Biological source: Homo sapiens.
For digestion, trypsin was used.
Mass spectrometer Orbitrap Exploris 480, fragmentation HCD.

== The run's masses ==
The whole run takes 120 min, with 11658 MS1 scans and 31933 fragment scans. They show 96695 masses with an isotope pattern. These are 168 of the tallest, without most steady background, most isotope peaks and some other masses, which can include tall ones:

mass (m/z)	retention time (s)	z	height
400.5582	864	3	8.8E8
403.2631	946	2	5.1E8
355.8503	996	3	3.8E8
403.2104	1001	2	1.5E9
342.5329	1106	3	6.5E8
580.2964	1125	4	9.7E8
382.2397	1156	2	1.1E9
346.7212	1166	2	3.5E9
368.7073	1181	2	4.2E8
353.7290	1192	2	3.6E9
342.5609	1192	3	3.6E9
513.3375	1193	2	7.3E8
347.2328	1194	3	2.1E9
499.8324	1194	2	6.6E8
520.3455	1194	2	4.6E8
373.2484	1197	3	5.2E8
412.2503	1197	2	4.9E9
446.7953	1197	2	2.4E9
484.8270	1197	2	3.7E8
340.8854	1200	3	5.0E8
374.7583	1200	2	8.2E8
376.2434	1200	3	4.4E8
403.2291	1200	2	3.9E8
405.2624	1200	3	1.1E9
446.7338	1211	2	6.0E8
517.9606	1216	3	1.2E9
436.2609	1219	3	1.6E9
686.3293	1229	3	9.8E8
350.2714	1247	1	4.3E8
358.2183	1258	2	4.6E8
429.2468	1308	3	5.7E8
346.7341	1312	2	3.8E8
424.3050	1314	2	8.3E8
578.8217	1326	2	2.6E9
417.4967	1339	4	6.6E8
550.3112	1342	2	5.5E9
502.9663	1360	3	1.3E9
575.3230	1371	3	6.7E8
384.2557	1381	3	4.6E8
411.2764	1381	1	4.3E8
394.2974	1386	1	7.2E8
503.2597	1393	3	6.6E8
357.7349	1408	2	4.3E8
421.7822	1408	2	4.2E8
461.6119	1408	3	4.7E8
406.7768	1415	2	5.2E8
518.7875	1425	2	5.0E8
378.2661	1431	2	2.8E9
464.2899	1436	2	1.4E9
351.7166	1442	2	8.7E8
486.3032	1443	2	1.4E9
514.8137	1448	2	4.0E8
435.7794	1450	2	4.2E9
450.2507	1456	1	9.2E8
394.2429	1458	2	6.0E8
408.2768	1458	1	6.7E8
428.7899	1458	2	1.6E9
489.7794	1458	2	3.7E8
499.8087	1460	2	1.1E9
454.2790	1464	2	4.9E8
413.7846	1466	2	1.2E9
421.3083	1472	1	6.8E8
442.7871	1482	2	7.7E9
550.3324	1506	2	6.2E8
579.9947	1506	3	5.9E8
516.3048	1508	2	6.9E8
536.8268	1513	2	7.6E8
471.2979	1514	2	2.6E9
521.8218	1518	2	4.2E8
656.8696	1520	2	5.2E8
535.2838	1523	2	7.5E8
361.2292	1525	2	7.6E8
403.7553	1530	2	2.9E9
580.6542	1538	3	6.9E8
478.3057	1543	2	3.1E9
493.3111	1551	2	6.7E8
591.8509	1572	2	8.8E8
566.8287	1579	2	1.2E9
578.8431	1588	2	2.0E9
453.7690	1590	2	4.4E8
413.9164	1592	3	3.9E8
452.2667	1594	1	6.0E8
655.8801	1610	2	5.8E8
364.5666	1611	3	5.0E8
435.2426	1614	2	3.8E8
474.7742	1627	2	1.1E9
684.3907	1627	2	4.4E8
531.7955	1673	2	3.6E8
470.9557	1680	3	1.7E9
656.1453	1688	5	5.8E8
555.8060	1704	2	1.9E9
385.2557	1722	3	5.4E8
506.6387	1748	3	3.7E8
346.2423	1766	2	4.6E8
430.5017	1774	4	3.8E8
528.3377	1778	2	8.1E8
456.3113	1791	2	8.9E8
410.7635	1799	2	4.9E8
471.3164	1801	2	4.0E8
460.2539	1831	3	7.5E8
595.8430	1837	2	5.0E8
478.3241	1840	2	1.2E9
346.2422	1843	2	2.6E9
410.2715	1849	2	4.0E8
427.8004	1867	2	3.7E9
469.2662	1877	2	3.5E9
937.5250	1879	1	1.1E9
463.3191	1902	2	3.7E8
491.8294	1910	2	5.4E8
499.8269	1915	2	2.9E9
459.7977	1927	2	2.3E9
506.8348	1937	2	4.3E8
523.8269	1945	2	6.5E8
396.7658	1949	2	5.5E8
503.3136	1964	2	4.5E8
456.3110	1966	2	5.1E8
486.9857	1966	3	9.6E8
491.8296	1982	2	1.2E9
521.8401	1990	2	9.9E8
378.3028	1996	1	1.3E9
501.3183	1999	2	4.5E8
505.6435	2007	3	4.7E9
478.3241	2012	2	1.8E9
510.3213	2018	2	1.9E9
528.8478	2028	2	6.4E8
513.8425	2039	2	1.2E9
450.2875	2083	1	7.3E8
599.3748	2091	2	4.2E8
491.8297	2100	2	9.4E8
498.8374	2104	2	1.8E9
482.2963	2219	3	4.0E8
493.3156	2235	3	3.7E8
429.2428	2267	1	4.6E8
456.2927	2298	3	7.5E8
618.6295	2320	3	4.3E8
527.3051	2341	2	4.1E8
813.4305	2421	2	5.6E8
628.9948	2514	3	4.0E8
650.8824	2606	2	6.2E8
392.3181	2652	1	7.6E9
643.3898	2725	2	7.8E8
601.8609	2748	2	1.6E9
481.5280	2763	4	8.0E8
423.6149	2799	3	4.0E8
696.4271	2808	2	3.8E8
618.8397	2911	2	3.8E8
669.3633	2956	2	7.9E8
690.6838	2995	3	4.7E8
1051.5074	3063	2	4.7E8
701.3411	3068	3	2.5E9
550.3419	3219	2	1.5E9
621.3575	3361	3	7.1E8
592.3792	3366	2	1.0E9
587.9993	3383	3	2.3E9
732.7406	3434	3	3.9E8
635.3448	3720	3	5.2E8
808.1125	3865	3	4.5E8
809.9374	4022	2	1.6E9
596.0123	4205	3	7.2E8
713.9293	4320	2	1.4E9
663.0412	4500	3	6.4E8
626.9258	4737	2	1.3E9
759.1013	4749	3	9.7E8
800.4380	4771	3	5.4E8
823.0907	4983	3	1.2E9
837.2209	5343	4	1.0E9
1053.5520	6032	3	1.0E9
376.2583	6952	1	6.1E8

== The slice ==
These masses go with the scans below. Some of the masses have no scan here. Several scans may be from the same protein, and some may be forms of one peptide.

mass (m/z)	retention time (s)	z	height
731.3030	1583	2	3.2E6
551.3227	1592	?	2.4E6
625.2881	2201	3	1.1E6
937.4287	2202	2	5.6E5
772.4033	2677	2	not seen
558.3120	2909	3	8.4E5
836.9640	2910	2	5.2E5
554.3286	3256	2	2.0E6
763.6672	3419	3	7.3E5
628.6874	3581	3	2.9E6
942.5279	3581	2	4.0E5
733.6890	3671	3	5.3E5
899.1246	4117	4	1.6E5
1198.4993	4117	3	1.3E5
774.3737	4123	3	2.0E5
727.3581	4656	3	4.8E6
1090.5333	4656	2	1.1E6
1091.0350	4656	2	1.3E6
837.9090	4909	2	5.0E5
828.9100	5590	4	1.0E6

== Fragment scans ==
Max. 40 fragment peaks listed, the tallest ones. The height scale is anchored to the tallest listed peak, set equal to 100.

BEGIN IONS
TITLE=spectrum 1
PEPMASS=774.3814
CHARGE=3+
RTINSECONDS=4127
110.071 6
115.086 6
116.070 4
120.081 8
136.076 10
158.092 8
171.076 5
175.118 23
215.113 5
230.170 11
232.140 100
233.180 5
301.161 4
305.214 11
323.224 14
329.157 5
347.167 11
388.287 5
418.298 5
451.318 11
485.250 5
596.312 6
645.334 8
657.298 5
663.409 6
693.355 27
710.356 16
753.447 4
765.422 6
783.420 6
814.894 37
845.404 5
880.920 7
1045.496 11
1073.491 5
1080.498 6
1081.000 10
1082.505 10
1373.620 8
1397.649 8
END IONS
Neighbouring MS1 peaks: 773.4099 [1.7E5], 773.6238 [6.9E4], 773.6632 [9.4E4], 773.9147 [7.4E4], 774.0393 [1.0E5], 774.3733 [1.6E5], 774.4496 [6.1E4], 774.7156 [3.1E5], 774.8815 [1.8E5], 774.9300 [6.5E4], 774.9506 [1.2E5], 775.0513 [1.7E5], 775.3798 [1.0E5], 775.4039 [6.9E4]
Peptide matches:
#1 [TMTpro]-C[Carbamidomethyl]IDVRPGYC[Carbamidomethyl]YTALTN[Deamidated]GR (90%)
From: Fibrillin-1 (FBN1, P35555)
Fragment matches: 232.140 [y2], 814.894 [y14++], 693.355 [b3], 175.118 [y1], 1045.496 [b15++], 305.214 [cleaved tag], 347.167 [y3], 136.076 [imm. Y], 158.092 [y1-NH3], 1373.620 [y12], 880.920 [b12++], 845.404 [b11++], 329.157 [y3-H2O], 215.113 [y2-NH3]

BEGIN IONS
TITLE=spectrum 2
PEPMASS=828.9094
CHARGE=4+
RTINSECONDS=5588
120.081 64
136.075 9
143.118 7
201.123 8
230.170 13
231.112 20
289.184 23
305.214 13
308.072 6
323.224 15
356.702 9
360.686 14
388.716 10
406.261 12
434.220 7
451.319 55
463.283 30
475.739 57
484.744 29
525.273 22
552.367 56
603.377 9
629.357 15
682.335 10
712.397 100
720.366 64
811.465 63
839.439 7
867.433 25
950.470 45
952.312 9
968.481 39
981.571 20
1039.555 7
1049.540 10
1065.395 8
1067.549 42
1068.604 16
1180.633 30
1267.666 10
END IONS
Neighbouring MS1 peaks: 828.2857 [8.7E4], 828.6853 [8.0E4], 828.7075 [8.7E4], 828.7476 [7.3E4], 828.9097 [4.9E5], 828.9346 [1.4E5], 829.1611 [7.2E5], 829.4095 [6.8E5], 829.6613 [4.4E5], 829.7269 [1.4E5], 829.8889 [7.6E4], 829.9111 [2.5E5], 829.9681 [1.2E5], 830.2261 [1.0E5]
Peptide matches:
#1 [TMTpro]-TGPC[Carbamidomethyl]FTVISN[Deamidated]QM[Oxidation]C[Carbamidomethyl]Q[Deamidated]GQLSGIVC[Carbamidomethyl]TK[TMTpro] (20%)
#2 [TMTpro]-TGPC[Carbamidomethyl]FTVISN[Deamidated]QM[Oxidation]C[Carbamidomethyl]QGQ[Deamidated]LSGIVC[Carbamidomethyl]TK[TMTpro] (20%)
#3 [TMTpro]-TGPC[Carbamidomethyl]FTVISN[Deamidated]Q[Deamidated]M[Oxidation]C[Carbamidomethyl]QGQLSGIVC[Carbamidomethyl]TK[TMTpro] (20%)
#4 [TMTpro]-TGPC[Carbamidomethyl]FTVISNQM[Oxidation]C[Carbamidomethyl]Q[Deamidated]GQ[Deamidated]LSGIVC[Carbamidomethyl]TK[TMTpro] (10%)
From: Fibrillin-1 (FBN1, P35555), if the peptide is right
Fragment matches (first sequence): 712.397 [y3], 720.366 [b4], 120.081 [imm. F], 811.465 [y4], 552.367 [y2], 451.319 [y1], 950.470 [b6-H2O], 1067.549 [b7], 968.481 [b6], 1180.633 [b8], 463.283 [b2], 867.433 [b5], 981.571 [y6], 1068.604 [y7], 305.214 [cleaved tag], 406.261 [b1], 1049.540 [b7-H2O], 1267.666 [b9], 356.702 [y3++], 201.123 [int. TV], 839.439 [a5], 1039.555 [a7], 308.072 [int. M[Oxidation]C[Carbamidomethyl]]

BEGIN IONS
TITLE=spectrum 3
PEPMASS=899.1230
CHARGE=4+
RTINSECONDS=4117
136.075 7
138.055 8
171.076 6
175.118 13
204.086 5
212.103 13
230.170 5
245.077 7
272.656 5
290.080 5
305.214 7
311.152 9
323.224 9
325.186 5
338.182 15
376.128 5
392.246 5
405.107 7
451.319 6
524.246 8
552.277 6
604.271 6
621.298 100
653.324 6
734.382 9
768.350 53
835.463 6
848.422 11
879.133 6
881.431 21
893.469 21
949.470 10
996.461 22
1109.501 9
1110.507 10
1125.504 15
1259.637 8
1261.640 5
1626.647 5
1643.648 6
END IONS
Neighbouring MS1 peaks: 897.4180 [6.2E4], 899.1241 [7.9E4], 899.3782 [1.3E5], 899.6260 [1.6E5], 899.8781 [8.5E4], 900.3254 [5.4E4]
Peptide matches:
#1 [TMTpro]-SC[Carbamidomethyl]TDIDEC[Carbamidomethyl]EDNPNIC[Carbamidomethyl]DGGQC[Carbamidomethyl]TNIPGEYR (99%)
From: Fibrillin-1 (FBN1, P35555)
Fragment matches: 621.298 [y5], 768.350 [b4], 996.461 [b6], 881.431 [b5], 338.182 [y2], 1125.504 [b7], 212.103 [int. NP], 175.118 [y1], 848.422 [y7], 949.470 [y8], 1110.507 [y9 13C], 734.382 [y6], 1109.501 [y9], 311.152 [y5++], 524.246 [y4], 405.107 [int. DEC[Carbamidomethyl]], 245.077 [int. DE], 305.214 [cleaved tag], 136.075 [imm. Y], 552.277 [b2], 604.271 [y5-NH3], 653.324 [b3], 1643.648 [b11], 325.186 [int. PNI], 1626.647 [y14], 392.246 [b1], 376.128 [int. C[Carbamidomethyl]TN], 290.080 [int. EC[Carbamidomethyl]]

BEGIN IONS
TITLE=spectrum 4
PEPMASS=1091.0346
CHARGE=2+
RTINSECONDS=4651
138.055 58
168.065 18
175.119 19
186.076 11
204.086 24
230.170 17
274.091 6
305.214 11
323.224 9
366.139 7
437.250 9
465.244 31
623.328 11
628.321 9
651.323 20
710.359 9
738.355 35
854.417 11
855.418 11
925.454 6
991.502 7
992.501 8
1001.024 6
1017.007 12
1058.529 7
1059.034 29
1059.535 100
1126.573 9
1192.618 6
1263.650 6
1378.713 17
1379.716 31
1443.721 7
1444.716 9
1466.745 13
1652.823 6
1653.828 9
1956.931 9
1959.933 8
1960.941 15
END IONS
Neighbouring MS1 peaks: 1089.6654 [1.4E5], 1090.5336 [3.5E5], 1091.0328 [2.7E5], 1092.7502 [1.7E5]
Peptide matches:
#1 [TMTpro]-C[Carbamidomethyl]WSPGVTVAPEM[Oxidation]C[Carbamidomethyl]PIR via the M+1 peak (50%)
#2 [TMTpro]-C[Carbamidomethyl]WSP[Oxidation]GVTVAPEMC[Carbamidomethyl]PIR via the M+1 peak (10%)
#3 [TMTpro]-C[Carbamidomethyl]WSPGVTVAPEMC[Carbamidomethyl]P[Oxidation]IR via the M+1 peak (10%)
#4 [TMTpro]-C[Carbamidomethyl]WSPGVTVAP[Oxidation]EMC[Carbamidomethyl]PIR via the M+1 peak (10%)
From: Fibrillin-1 (FBN1, P35555), if the peptide is right
Fragment matches (first sequence): 738.355 [b3], 1379.716 [y13-CH4SO 13C], 465.244 [b1], 1059.034 [precursor-CH4SO++ 13C], 651.323 [b2], 175.119 [y1], 1378.713 [y13-CH4SO], 623.328 [a2], 855.418 [y7-CH4SO 13C], 305.214 [cleaved tag], 854.417 [y7-CH4SO], 437.250 [a1], 710.359 [a3], 628.321 [y5-CH4SO], 992.501 [b6 13C], 1058.529 [precursor-CH4SO++], 991.502 [b6], 925.454 [y8-CH4SO]

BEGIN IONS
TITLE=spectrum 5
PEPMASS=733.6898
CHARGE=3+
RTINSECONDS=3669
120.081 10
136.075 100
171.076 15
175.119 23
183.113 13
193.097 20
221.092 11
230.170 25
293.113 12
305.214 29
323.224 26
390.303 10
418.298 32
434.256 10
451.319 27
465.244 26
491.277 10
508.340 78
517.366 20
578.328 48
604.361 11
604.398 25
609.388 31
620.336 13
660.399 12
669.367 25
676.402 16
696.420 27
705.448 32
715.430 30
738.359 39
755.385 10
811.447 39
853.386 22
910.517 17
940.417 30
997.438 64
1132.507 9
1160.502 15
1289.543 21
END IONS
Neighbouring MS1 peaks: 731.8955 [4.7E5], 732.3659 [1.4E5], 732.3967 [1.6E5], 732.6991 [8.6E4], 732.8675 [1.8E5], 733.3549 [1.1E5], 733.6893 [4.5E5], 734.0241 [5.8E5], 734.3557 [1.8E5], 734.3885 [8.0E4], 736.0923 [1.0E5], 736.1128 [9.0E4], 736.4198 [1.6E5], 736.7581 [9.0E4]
Peptide matches:
#1 [TMTpro]-C[Carbamidomethyl]IC[Carbamidomethyl]N[Deamidated]SGYEVDSTGK[TMTpro] (99%)
From: Fibrillin-1 (FBN1, P35555)
Fragment matches: 136.075 [imm. Y], 508.340 [y2], 997.438 [b6], 578.328 [b2], 738.359 [b3], 811.447 [y5], 609.388 [y3], 940.417 [b5], 305.214 [cleaved tag], 696.420 [y4], 451.319 [y1], 465.244 [b1], 853.386 [b4], 1289.543 [b8], 193.097 [int. GY-CO], 910.517 [y6], 1160.502 [b7], 293.113 [int. YE], 221.092 [int. GY], 1132.507 [a7]

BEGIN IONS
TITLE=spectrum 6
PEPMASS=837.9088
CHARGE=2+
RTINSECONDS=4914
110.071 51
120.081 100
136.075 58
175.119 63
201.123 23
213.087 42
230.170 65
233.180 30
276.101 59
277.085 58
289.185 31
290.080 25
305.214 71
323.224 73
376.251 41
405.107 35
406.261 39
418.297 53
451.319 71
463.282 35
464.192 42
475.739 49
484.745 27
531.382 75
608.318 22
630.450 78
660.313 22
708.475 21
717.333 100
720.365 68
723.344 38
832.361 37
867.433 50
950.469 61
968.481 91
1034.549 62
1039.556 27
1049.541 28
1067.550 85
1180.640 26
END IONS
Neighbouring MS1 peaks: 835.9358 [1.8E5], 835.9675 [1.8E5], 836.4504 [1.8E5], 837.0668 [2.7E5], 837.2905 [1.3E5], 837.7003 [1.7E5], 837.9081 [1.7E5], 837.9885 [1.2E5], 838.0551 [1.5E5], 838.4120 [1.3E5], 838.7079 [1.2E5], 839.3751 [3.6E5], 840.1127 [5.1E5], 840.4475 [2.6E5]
Peptide matches:
#1 [TMTpro]-TGPC[Carbamidomethyl]FTVISNQM[Oxidation] (99%)
From: Fibrillin-1 (FBN1, P35555)
Fragment matches: 120.081 [imm. F], 968.481 [b6], 1067.550 [b7], 305.214 [cleaved tag], 720.365 [b4], 950.469 [b6-H2O], 276.101 [y2-H2O], 277.085 [y2-NH3], 867.433 [b5], 406.261 [b1], 463.282 [b2], 1049.541 [b7-H2O], 1039.556 [a7], 1180.640 [b8]

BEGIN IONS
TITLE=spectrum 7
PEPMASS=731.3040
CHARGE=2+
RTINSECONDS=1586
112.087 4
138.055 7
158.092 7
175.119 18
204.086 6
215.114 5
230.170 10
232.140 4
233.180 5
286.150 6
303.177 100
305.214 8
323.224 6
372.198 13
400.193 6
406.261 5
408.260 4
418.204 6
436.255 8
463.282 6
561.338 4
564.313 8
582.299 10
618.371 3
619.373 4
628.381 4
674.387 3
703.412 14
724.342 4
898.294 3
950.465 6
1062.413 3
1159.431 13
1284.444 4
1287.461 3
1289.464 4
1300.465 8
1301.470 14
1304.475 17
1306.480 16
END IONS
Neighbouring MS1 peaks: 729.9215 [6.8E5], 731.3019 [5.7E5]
Peptide matches:
#1 [TMTpro]-MQC[Carbamidomethyl]C[Carbamidomethyl]C[Carbamidomethyl]DAGR (99%)
From: Fibrillin-1 (FBN1, P35555)
Fragment matches: 303.177 [y3], 175.119 [y1], 1159.431 [b6], 305.214 [cleaved tag], 436.255 [b1], 564.313 [b2], 158.092 [y1-NH3], 400.193 [y4-H2O], 286.150 [y3-NH3], 418.204 [y4], 215.114 [y2-NH3], 232.140 [y2], 112.087 [imm. R-NH3], 724.342 [b3], 408.260 [a1], 898.294 [y7]

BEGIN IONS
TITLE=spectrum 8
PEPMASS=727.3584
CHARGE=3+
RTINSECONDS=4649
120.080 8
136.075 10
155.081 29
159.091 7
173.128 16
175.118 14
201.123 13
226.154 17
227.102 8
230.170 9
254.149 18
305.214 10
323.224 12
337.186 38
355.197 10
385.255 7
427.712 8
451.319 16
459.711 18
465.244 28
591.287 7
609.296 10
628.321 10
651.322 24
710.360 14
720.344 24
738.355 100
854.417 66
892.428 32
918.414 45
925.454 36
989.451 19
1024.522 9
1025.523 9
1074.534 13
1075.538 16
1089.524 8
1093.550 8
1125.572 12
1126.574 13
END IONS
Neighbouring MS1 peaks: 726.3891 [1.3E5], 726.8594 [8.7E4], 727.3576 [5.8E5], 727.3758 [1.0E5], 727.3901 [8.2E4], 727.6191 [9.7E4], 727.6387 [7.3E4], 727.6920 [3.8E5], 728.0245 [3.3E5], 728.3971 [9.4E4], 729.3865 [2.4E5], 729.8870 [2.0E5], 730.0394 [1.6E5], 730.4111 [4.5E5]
Peptide matches:
#1 [TMTpro]-C[Carbamidomethyl]WSPGVTVAPEM[Oxidation]C[Carbamidomethyl]PIR (99%)
From: Fibrillin-1 (FBN1, P35555)
Fragment matches: 738.355 [b3], 854.417 [y7-CH4SO], 918.414 [y7], 925.454 [y8-CH4SO], 892.428 [b5], 155.081 [int. PG], 465.244 [b1], 720.344 [b3-H2O], 651.322 [b2], 989.451 [y8], 459.711 [y7++], 254.149 [int. PGV], 173.128 [int. VT-CO], 1075.538 [b7-H2O 13C], 175.118 [y1], 710.360 [a3], 1074.534 [b7-H2O], 1126.574 [y10-CH4SO 13C], 201.123 [int. VT], 1125.572 [y10-CH4SO], 355.197 [int. PGVT], 628.321 [y5-CH4SO], 305.214 [cleaved tag], 1025.523 [y9-CH4SO 13C], 1024.522 [y9-CH4SO], 427.712 [y7-CH4SO++], 227.102 [int. PE], 159.091 [imm. W], 385.255 [y3]

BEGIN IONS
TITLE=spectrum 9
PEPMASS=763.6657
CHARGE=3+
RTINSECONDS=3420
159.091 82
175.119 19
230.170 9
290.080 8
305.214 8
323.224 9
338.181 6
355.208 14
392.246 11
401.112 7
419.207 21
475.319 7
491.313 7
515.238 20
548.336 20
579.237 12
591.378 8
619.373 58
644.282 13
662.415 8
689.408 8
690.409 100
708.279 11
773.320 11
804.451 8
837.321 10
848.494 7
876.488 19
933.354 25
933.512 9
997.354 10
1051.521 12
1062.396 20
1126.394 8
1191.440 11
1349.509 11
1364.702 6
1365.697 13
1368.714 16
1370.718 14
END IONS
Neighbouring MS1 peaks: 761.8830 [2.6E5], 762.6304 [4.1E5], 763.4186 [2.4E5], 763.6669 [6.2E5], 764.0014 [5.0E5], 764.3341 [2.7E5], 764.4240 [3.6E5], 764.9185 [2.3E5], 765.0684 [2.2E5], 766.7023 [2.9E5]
Peptide matches:
#1 [TMTpro]-SVGAAWGTEEC[Carbamidomethyl]EEC[Carbamidomethyl]PM[Oxidation]R (70%)
#2 [TMTpro]-SVGAAWGTEEC[Carbamidomethyl]EEC[Carbamidomethyl]P[Oxidation]MR (25%)
From: Fibrillin-1 (FBN1, P35555)
Fragment matches (first sequence): 690.409 [b5], 159.091 [imm. W], 619.373 [b4], 933.354 [y7-CH4SO], 419.207 [y3], 548.336 [b3], 515.238 [y4-CH4SO], 1062.396 [y8-CH4SO], 175.119 [y1], 876.488 [b6], 355.208 [y3-CH4SO], 644.282 [y5-CH4SO], 579.237 [y4], 708.279 [y5], 1349.509 [y11-CH4SO], 392.246 [b1], 773.320 [y6-CH4SO], 1191.440 [y9-CH4SO], 997.354 [y7], 837.321 [y6], 933.512 [b7], 662.415 [a5], 1126.394 [y8], 591.378 [a4], 290.080 [int. EC[Carbamidomethyl]], 305.214 [cleaved tag], 491.313 [b2], 848.494 [a6]

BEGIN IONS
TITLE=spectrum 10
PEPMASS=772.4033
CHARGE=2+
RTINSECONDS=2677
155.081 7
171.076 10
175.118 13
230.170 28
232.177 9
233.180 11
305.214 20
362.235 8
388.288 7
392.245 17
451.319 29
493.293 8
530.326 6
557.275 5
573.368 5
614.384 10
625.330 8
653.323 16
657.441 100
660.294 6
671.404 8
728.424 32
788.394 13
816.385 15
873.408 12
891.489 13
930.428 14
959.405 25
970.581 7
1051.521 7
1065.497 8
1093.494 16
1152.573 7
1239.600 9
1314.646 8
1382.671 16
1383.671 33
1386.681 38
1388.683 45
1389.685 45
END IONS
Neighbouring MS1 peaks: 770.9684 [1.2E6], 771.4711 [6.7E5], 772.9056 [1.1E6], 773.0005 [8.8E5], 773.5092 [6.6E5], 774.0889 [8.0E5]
Peptide matches:
#1 [TMTpro]-STC[Carbamidomethyl]YGGYK[TMTpro] (99%)
From: Fibrillin-1 (FBN1, P35555)
Fragment matches: 728.424 [y4], 451.319 [y1], 305.214 [cleaved tag], 392.245 [b1], 1093.494 [b7], 653.323 [b3], 816.385 [b4], 930.428 [b6], 891.489 [y5], 788.394 [a4], 873.408 [b5], 614.384 [y2], 493.293 [b2], 671.404 [y3], 1065.497 [a7], 625.330 [a3], 1152.573 [y7], 1051.521 [y6]

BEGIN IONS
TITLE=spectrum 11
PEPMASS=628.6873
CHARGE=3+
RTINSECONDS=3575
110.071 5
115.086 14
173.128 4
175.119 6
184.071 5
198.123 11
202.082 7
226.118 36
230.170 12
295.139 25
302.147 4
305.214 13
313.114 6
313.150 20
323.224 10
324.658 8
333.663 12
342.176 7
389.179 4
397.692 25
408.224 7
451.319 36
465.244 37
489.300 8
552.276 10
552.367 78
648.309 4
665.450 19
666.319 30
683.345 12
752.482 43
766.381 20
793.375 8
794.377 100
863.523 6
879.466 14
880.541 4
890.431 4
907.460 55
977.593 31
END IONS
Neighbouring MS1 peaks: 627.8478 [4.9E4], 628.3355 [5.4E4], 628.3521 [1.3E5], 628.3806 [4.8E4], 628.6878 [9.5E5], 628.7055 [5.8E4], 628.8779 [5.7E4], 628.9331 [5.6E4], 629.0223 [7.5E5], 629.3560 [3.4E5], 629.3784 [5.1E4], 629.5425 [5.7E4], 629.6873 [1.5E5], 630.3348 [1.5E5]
Peptide matches:
#1 [TMTpro]-C[Carbamidomethyl]SNQLPQSITK[TMTpro] (99%)
From: Fibrillin-1 (FBN1, P35555)
Fragment matches: 794.377 [b4], 552.367 [y2], 907.460 [b5], 752.482 [y4], 465.244 [b1], 226.118 [int. PQ], 451.319 [y1], 977.593 [y6], 666.319 [b3], 295.139 [int. PQS-H2O], 313.150 [int. PQS], 766.381 [a4], 665.450 [y3], 879.466 [a5], 305.214 [cleaved tag], 198.123 [int. PQ-CO], 552.276 [b2], 489.300 [y6++], 202.082 [int. SN], 184.071 [int. SN-H2O], 880.541 [y5], 648.309 [b3-H2O], 890.431 [b5-NH3]

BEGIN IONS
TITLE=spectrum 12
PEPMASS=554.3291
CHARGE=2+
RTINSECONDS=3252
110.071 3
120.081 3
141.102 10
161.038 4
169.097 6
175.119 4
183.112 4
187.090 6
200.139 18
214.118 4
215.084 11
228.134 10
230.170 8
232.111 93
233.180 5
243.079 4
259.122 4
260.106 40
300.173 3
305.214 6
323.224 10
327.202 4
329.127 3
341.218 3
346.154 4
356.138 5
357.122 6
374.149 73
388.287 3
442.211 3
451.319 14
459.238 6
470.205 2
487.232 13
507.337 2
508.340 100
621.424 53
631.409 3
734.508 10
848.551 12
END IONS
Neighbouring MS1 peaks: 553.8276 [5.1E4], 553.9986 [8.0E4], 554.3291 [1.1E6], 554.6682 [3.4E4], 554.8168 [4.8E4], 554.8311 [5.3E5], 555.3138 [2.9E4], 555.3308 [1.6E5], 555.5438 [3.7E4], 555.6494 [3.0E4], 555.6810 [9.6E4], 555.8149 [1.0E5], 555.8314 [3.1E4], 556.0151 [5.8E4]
Peptide matches:
#1 C[Carbamidomethyl]VNLIGK[TMTpro] (99%)
From: Fibrillin-1 (FBN1, P35555)
Fragment matches: 508.340 [y2], 232.111 [a2], 374.149 [b3], 621.424 [y3], 260.106 [b2], 200.139 [int. NL-CO], 451.319 [y1], 487.232 [b4], 848.551 [y5], 228.134 [int. NL], 734.508 [y4], 305.214 [cleaved tag], 459.238 [a4], 357.122 [b3-NH3], 356.138 [b3-H2O], 214.118 [int. VN], 346.154 [a3], 327.202 [int. VNL], 341.218 [int. NLI], 470.205 [b4-NH3]

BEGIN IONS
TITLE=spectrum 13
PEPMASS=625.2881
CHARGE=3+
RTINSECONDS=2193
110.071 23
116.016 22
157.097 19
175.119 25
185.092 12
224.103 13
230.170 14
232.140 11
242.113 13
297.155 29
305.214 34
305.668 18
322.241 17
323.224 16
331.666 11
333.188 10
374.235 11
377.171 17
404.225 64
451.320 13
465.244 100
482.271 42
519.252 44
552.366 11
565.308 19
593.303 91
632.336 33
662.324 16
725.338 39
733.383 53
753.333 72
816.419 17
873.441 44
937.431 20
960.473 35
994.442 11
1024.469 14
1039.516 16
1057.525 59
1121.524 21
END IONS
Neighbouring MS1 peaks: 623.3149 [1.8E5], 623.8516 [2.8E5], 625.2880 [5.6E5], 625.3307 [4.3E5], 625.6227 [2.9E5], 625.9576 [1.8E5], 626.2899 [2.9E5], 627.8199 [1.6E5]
Peptide matches:
#1 [TMTpro]-C[Carbamidomethyl]QC[Carbamidomethyl]PSGM[Oxidation]TLDATGR (99%)
From: Fibrillin-1 (FBN1, P35555)
Fragment matches: 465.244 [b1], 593.303 [b2], 753.333 [b3], 404.225 [y4], 1057.525 [y11-CH4SO], 733.383 [y7], 519.252 [y5], 873.441 [y9-CH4SO], 725.338 [a3], 960.473 [y10-CH4SO], 305.214 [cleaved tag], 632.336 [y6], 175.119 [y1], 1121.524 [y11], 937.431 [precursor++], 157.097 [int. PS-CO], 565.308 [a2], 816.419 [y8-CH4SO], 1024.469 [y10], 242.113 [int. PSG], 224.103 [int. PSG-H2O], 185.092 [int. PS], 232.140 [y2], 994.442 [b6], 333.188 [y3]

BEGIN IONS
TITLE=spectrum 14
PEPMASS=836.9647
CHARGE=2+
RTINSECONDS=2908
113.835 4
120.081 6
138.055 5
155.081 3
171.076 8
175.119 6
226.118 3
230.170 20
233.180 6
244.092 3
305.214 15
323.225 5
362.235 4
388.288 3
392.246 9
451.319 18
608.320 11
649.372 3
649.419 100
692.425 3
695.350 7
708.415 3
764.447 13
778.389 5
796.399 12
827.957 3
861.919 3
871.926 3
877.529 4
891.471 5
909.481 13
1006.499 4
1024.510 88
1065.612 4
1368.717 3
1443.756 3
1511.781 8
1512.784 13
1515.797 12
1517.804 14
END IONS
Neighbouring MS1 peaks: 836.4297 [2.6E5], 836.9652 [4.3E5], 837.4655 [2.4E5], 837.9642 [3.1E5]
Peptide matches:
#1 [TMTpro]-SSESTLDPTK[TMTpro] (99%)
From: Fibrillin-1 (FBN1, P35555)
Fragment matches: 649.419 [y3], 1024.510 [b7], 451.319 [y1], 305.214 [cleaved tag], 764.447 [y4], 909.481 [b6], 796.399 [b5], 608.320 [b3], 392.246 [b1], 695.350 [b4], 891.471 [b6-H2O], 778.389 [b5-H2O], 877.529 [y5], 1006.499 [b7-H2O], 1065.612 [y7], 827.957 [precursor-H2O++]

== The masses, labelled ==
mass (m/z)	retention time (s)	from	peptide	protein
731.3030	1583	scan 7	[TMTpro]-MQC[Carbamidomethyl]C[Carbamidomethyl]C[Carbamidomethyl]DAGR	FBN1
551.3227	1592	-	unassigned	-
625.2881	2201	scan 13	[TMTpro]-C[Carbamidomethyl]QC[Carbamidomethyl]PSGM[Oxidation]TLDATGR	FBN1
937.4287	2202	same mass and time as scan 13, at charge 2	[TMTpro]-C[Carbamidomethyl]QC[Carbamidomethyl]PSGM[Oxidation]TLDATGR	FBN1
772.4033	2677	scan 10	[TMTpro]-STC[Carbamidomethyl]YGGYK[TMTpro]	FBN1
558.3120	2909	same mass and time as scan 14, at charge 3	[TMTpro]-SSESTLDPTK[TMTpro]	FBN1
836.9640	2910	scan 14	[TMTpro]-SSESTLDPTK[TMTpro]	FBN1
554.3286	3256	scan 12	C[Carbamidomethyl]VNLIGK[TMTpro]	FBN1
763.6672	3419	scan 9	[TMTpro]-SVGAAWGTEEC[Carbamidomethyl]EEC[Carbamidomethyl]PM[Oxidation]R (site uncertain)	FBN1
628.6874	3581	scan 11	[TMTpro]-C[Carbamidomethyl]SNQLPQSITK[TMTpro]	FBN1
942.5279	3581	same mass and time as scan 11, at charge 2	[TMTpro]-C[Carbamidomethyl]SNQLPQSITK[TMTpro]	FBN1
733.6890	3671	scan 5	[TMTpro]-C[Carbamidomethyl]IC[Carbamidomethyl]N[Deamidated]SGYEVDSTGK[TMTpro]	FBN1
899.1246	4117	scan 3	[TMTpro]-SC[Carbamidomethyl]TDIDEC[Carbamidomethyl]EDNPNIC[Carbamidomethyl]DGGQC[Carbamidomethyl]TNIPGEYR	FBN1
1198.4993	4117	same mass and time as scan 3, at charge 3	[TMTpro]-SC[Carbamidomethyl]TDIDEC[Carbamidomethyl]EDNPNIC[Carbamidomethyl]DGGQC[Carbamidomethyl]TNIPGEYR	FBN1
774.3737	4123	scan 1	[TMTpro]-C[Carbamidomethyl]IDVRPGYC[Carbamidomethyl]YTALTN[Deamidated]GR	FBN1
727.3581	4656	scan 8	[TMTpro]-C[Carbamidomethyl]WSPGVTVAPEM[Oxidation]C[Carbamidomethyl]PIR	FBN1
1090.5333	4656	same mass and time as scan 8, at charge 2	[TMTpro]-C[Carbamidomethyl]WSPGVTVAPEM[Oxidation]C[Carbamidomethyl]PIR	FBN1
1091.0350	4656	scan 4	[TMTpro]-C[Carbamidomethyl]WSPGVTVAPEM[Oxidation]C[Carbamidomethyl]PIR via the M+1 peak (uncertain)	FBN1, if the peptide is right
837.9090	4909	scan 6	[TMTpro]-TGPC[Carbamidomethyl]FTVISNQM[Oxidation]	FBN1
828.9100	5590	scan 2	[TMTpro]-TGPC[Carbamidomethyl]FTVISN[Deamidated]QM[Oxidation]C[Carbamidomethyl]Q[Deamidated]GQLSGIVC[Carbamidomethyl]TK[TMTpro] (only a guess)	FBN1, if the peptide is right

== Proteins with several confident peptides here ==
- Scans 1, 3, 5, 6, 7, 8, 9, 10, 11, 12, 13 and 14: 12 peptides of Fibrillin-1 (FBN1, P35555). These scans cover residues 183-194, 328-380, 659-666, 748-761, 833-842, 935-948, 983-999, 1171-1177 and 1235-1262 of its 2871 residues. Scans 2 and 4 may belong here too.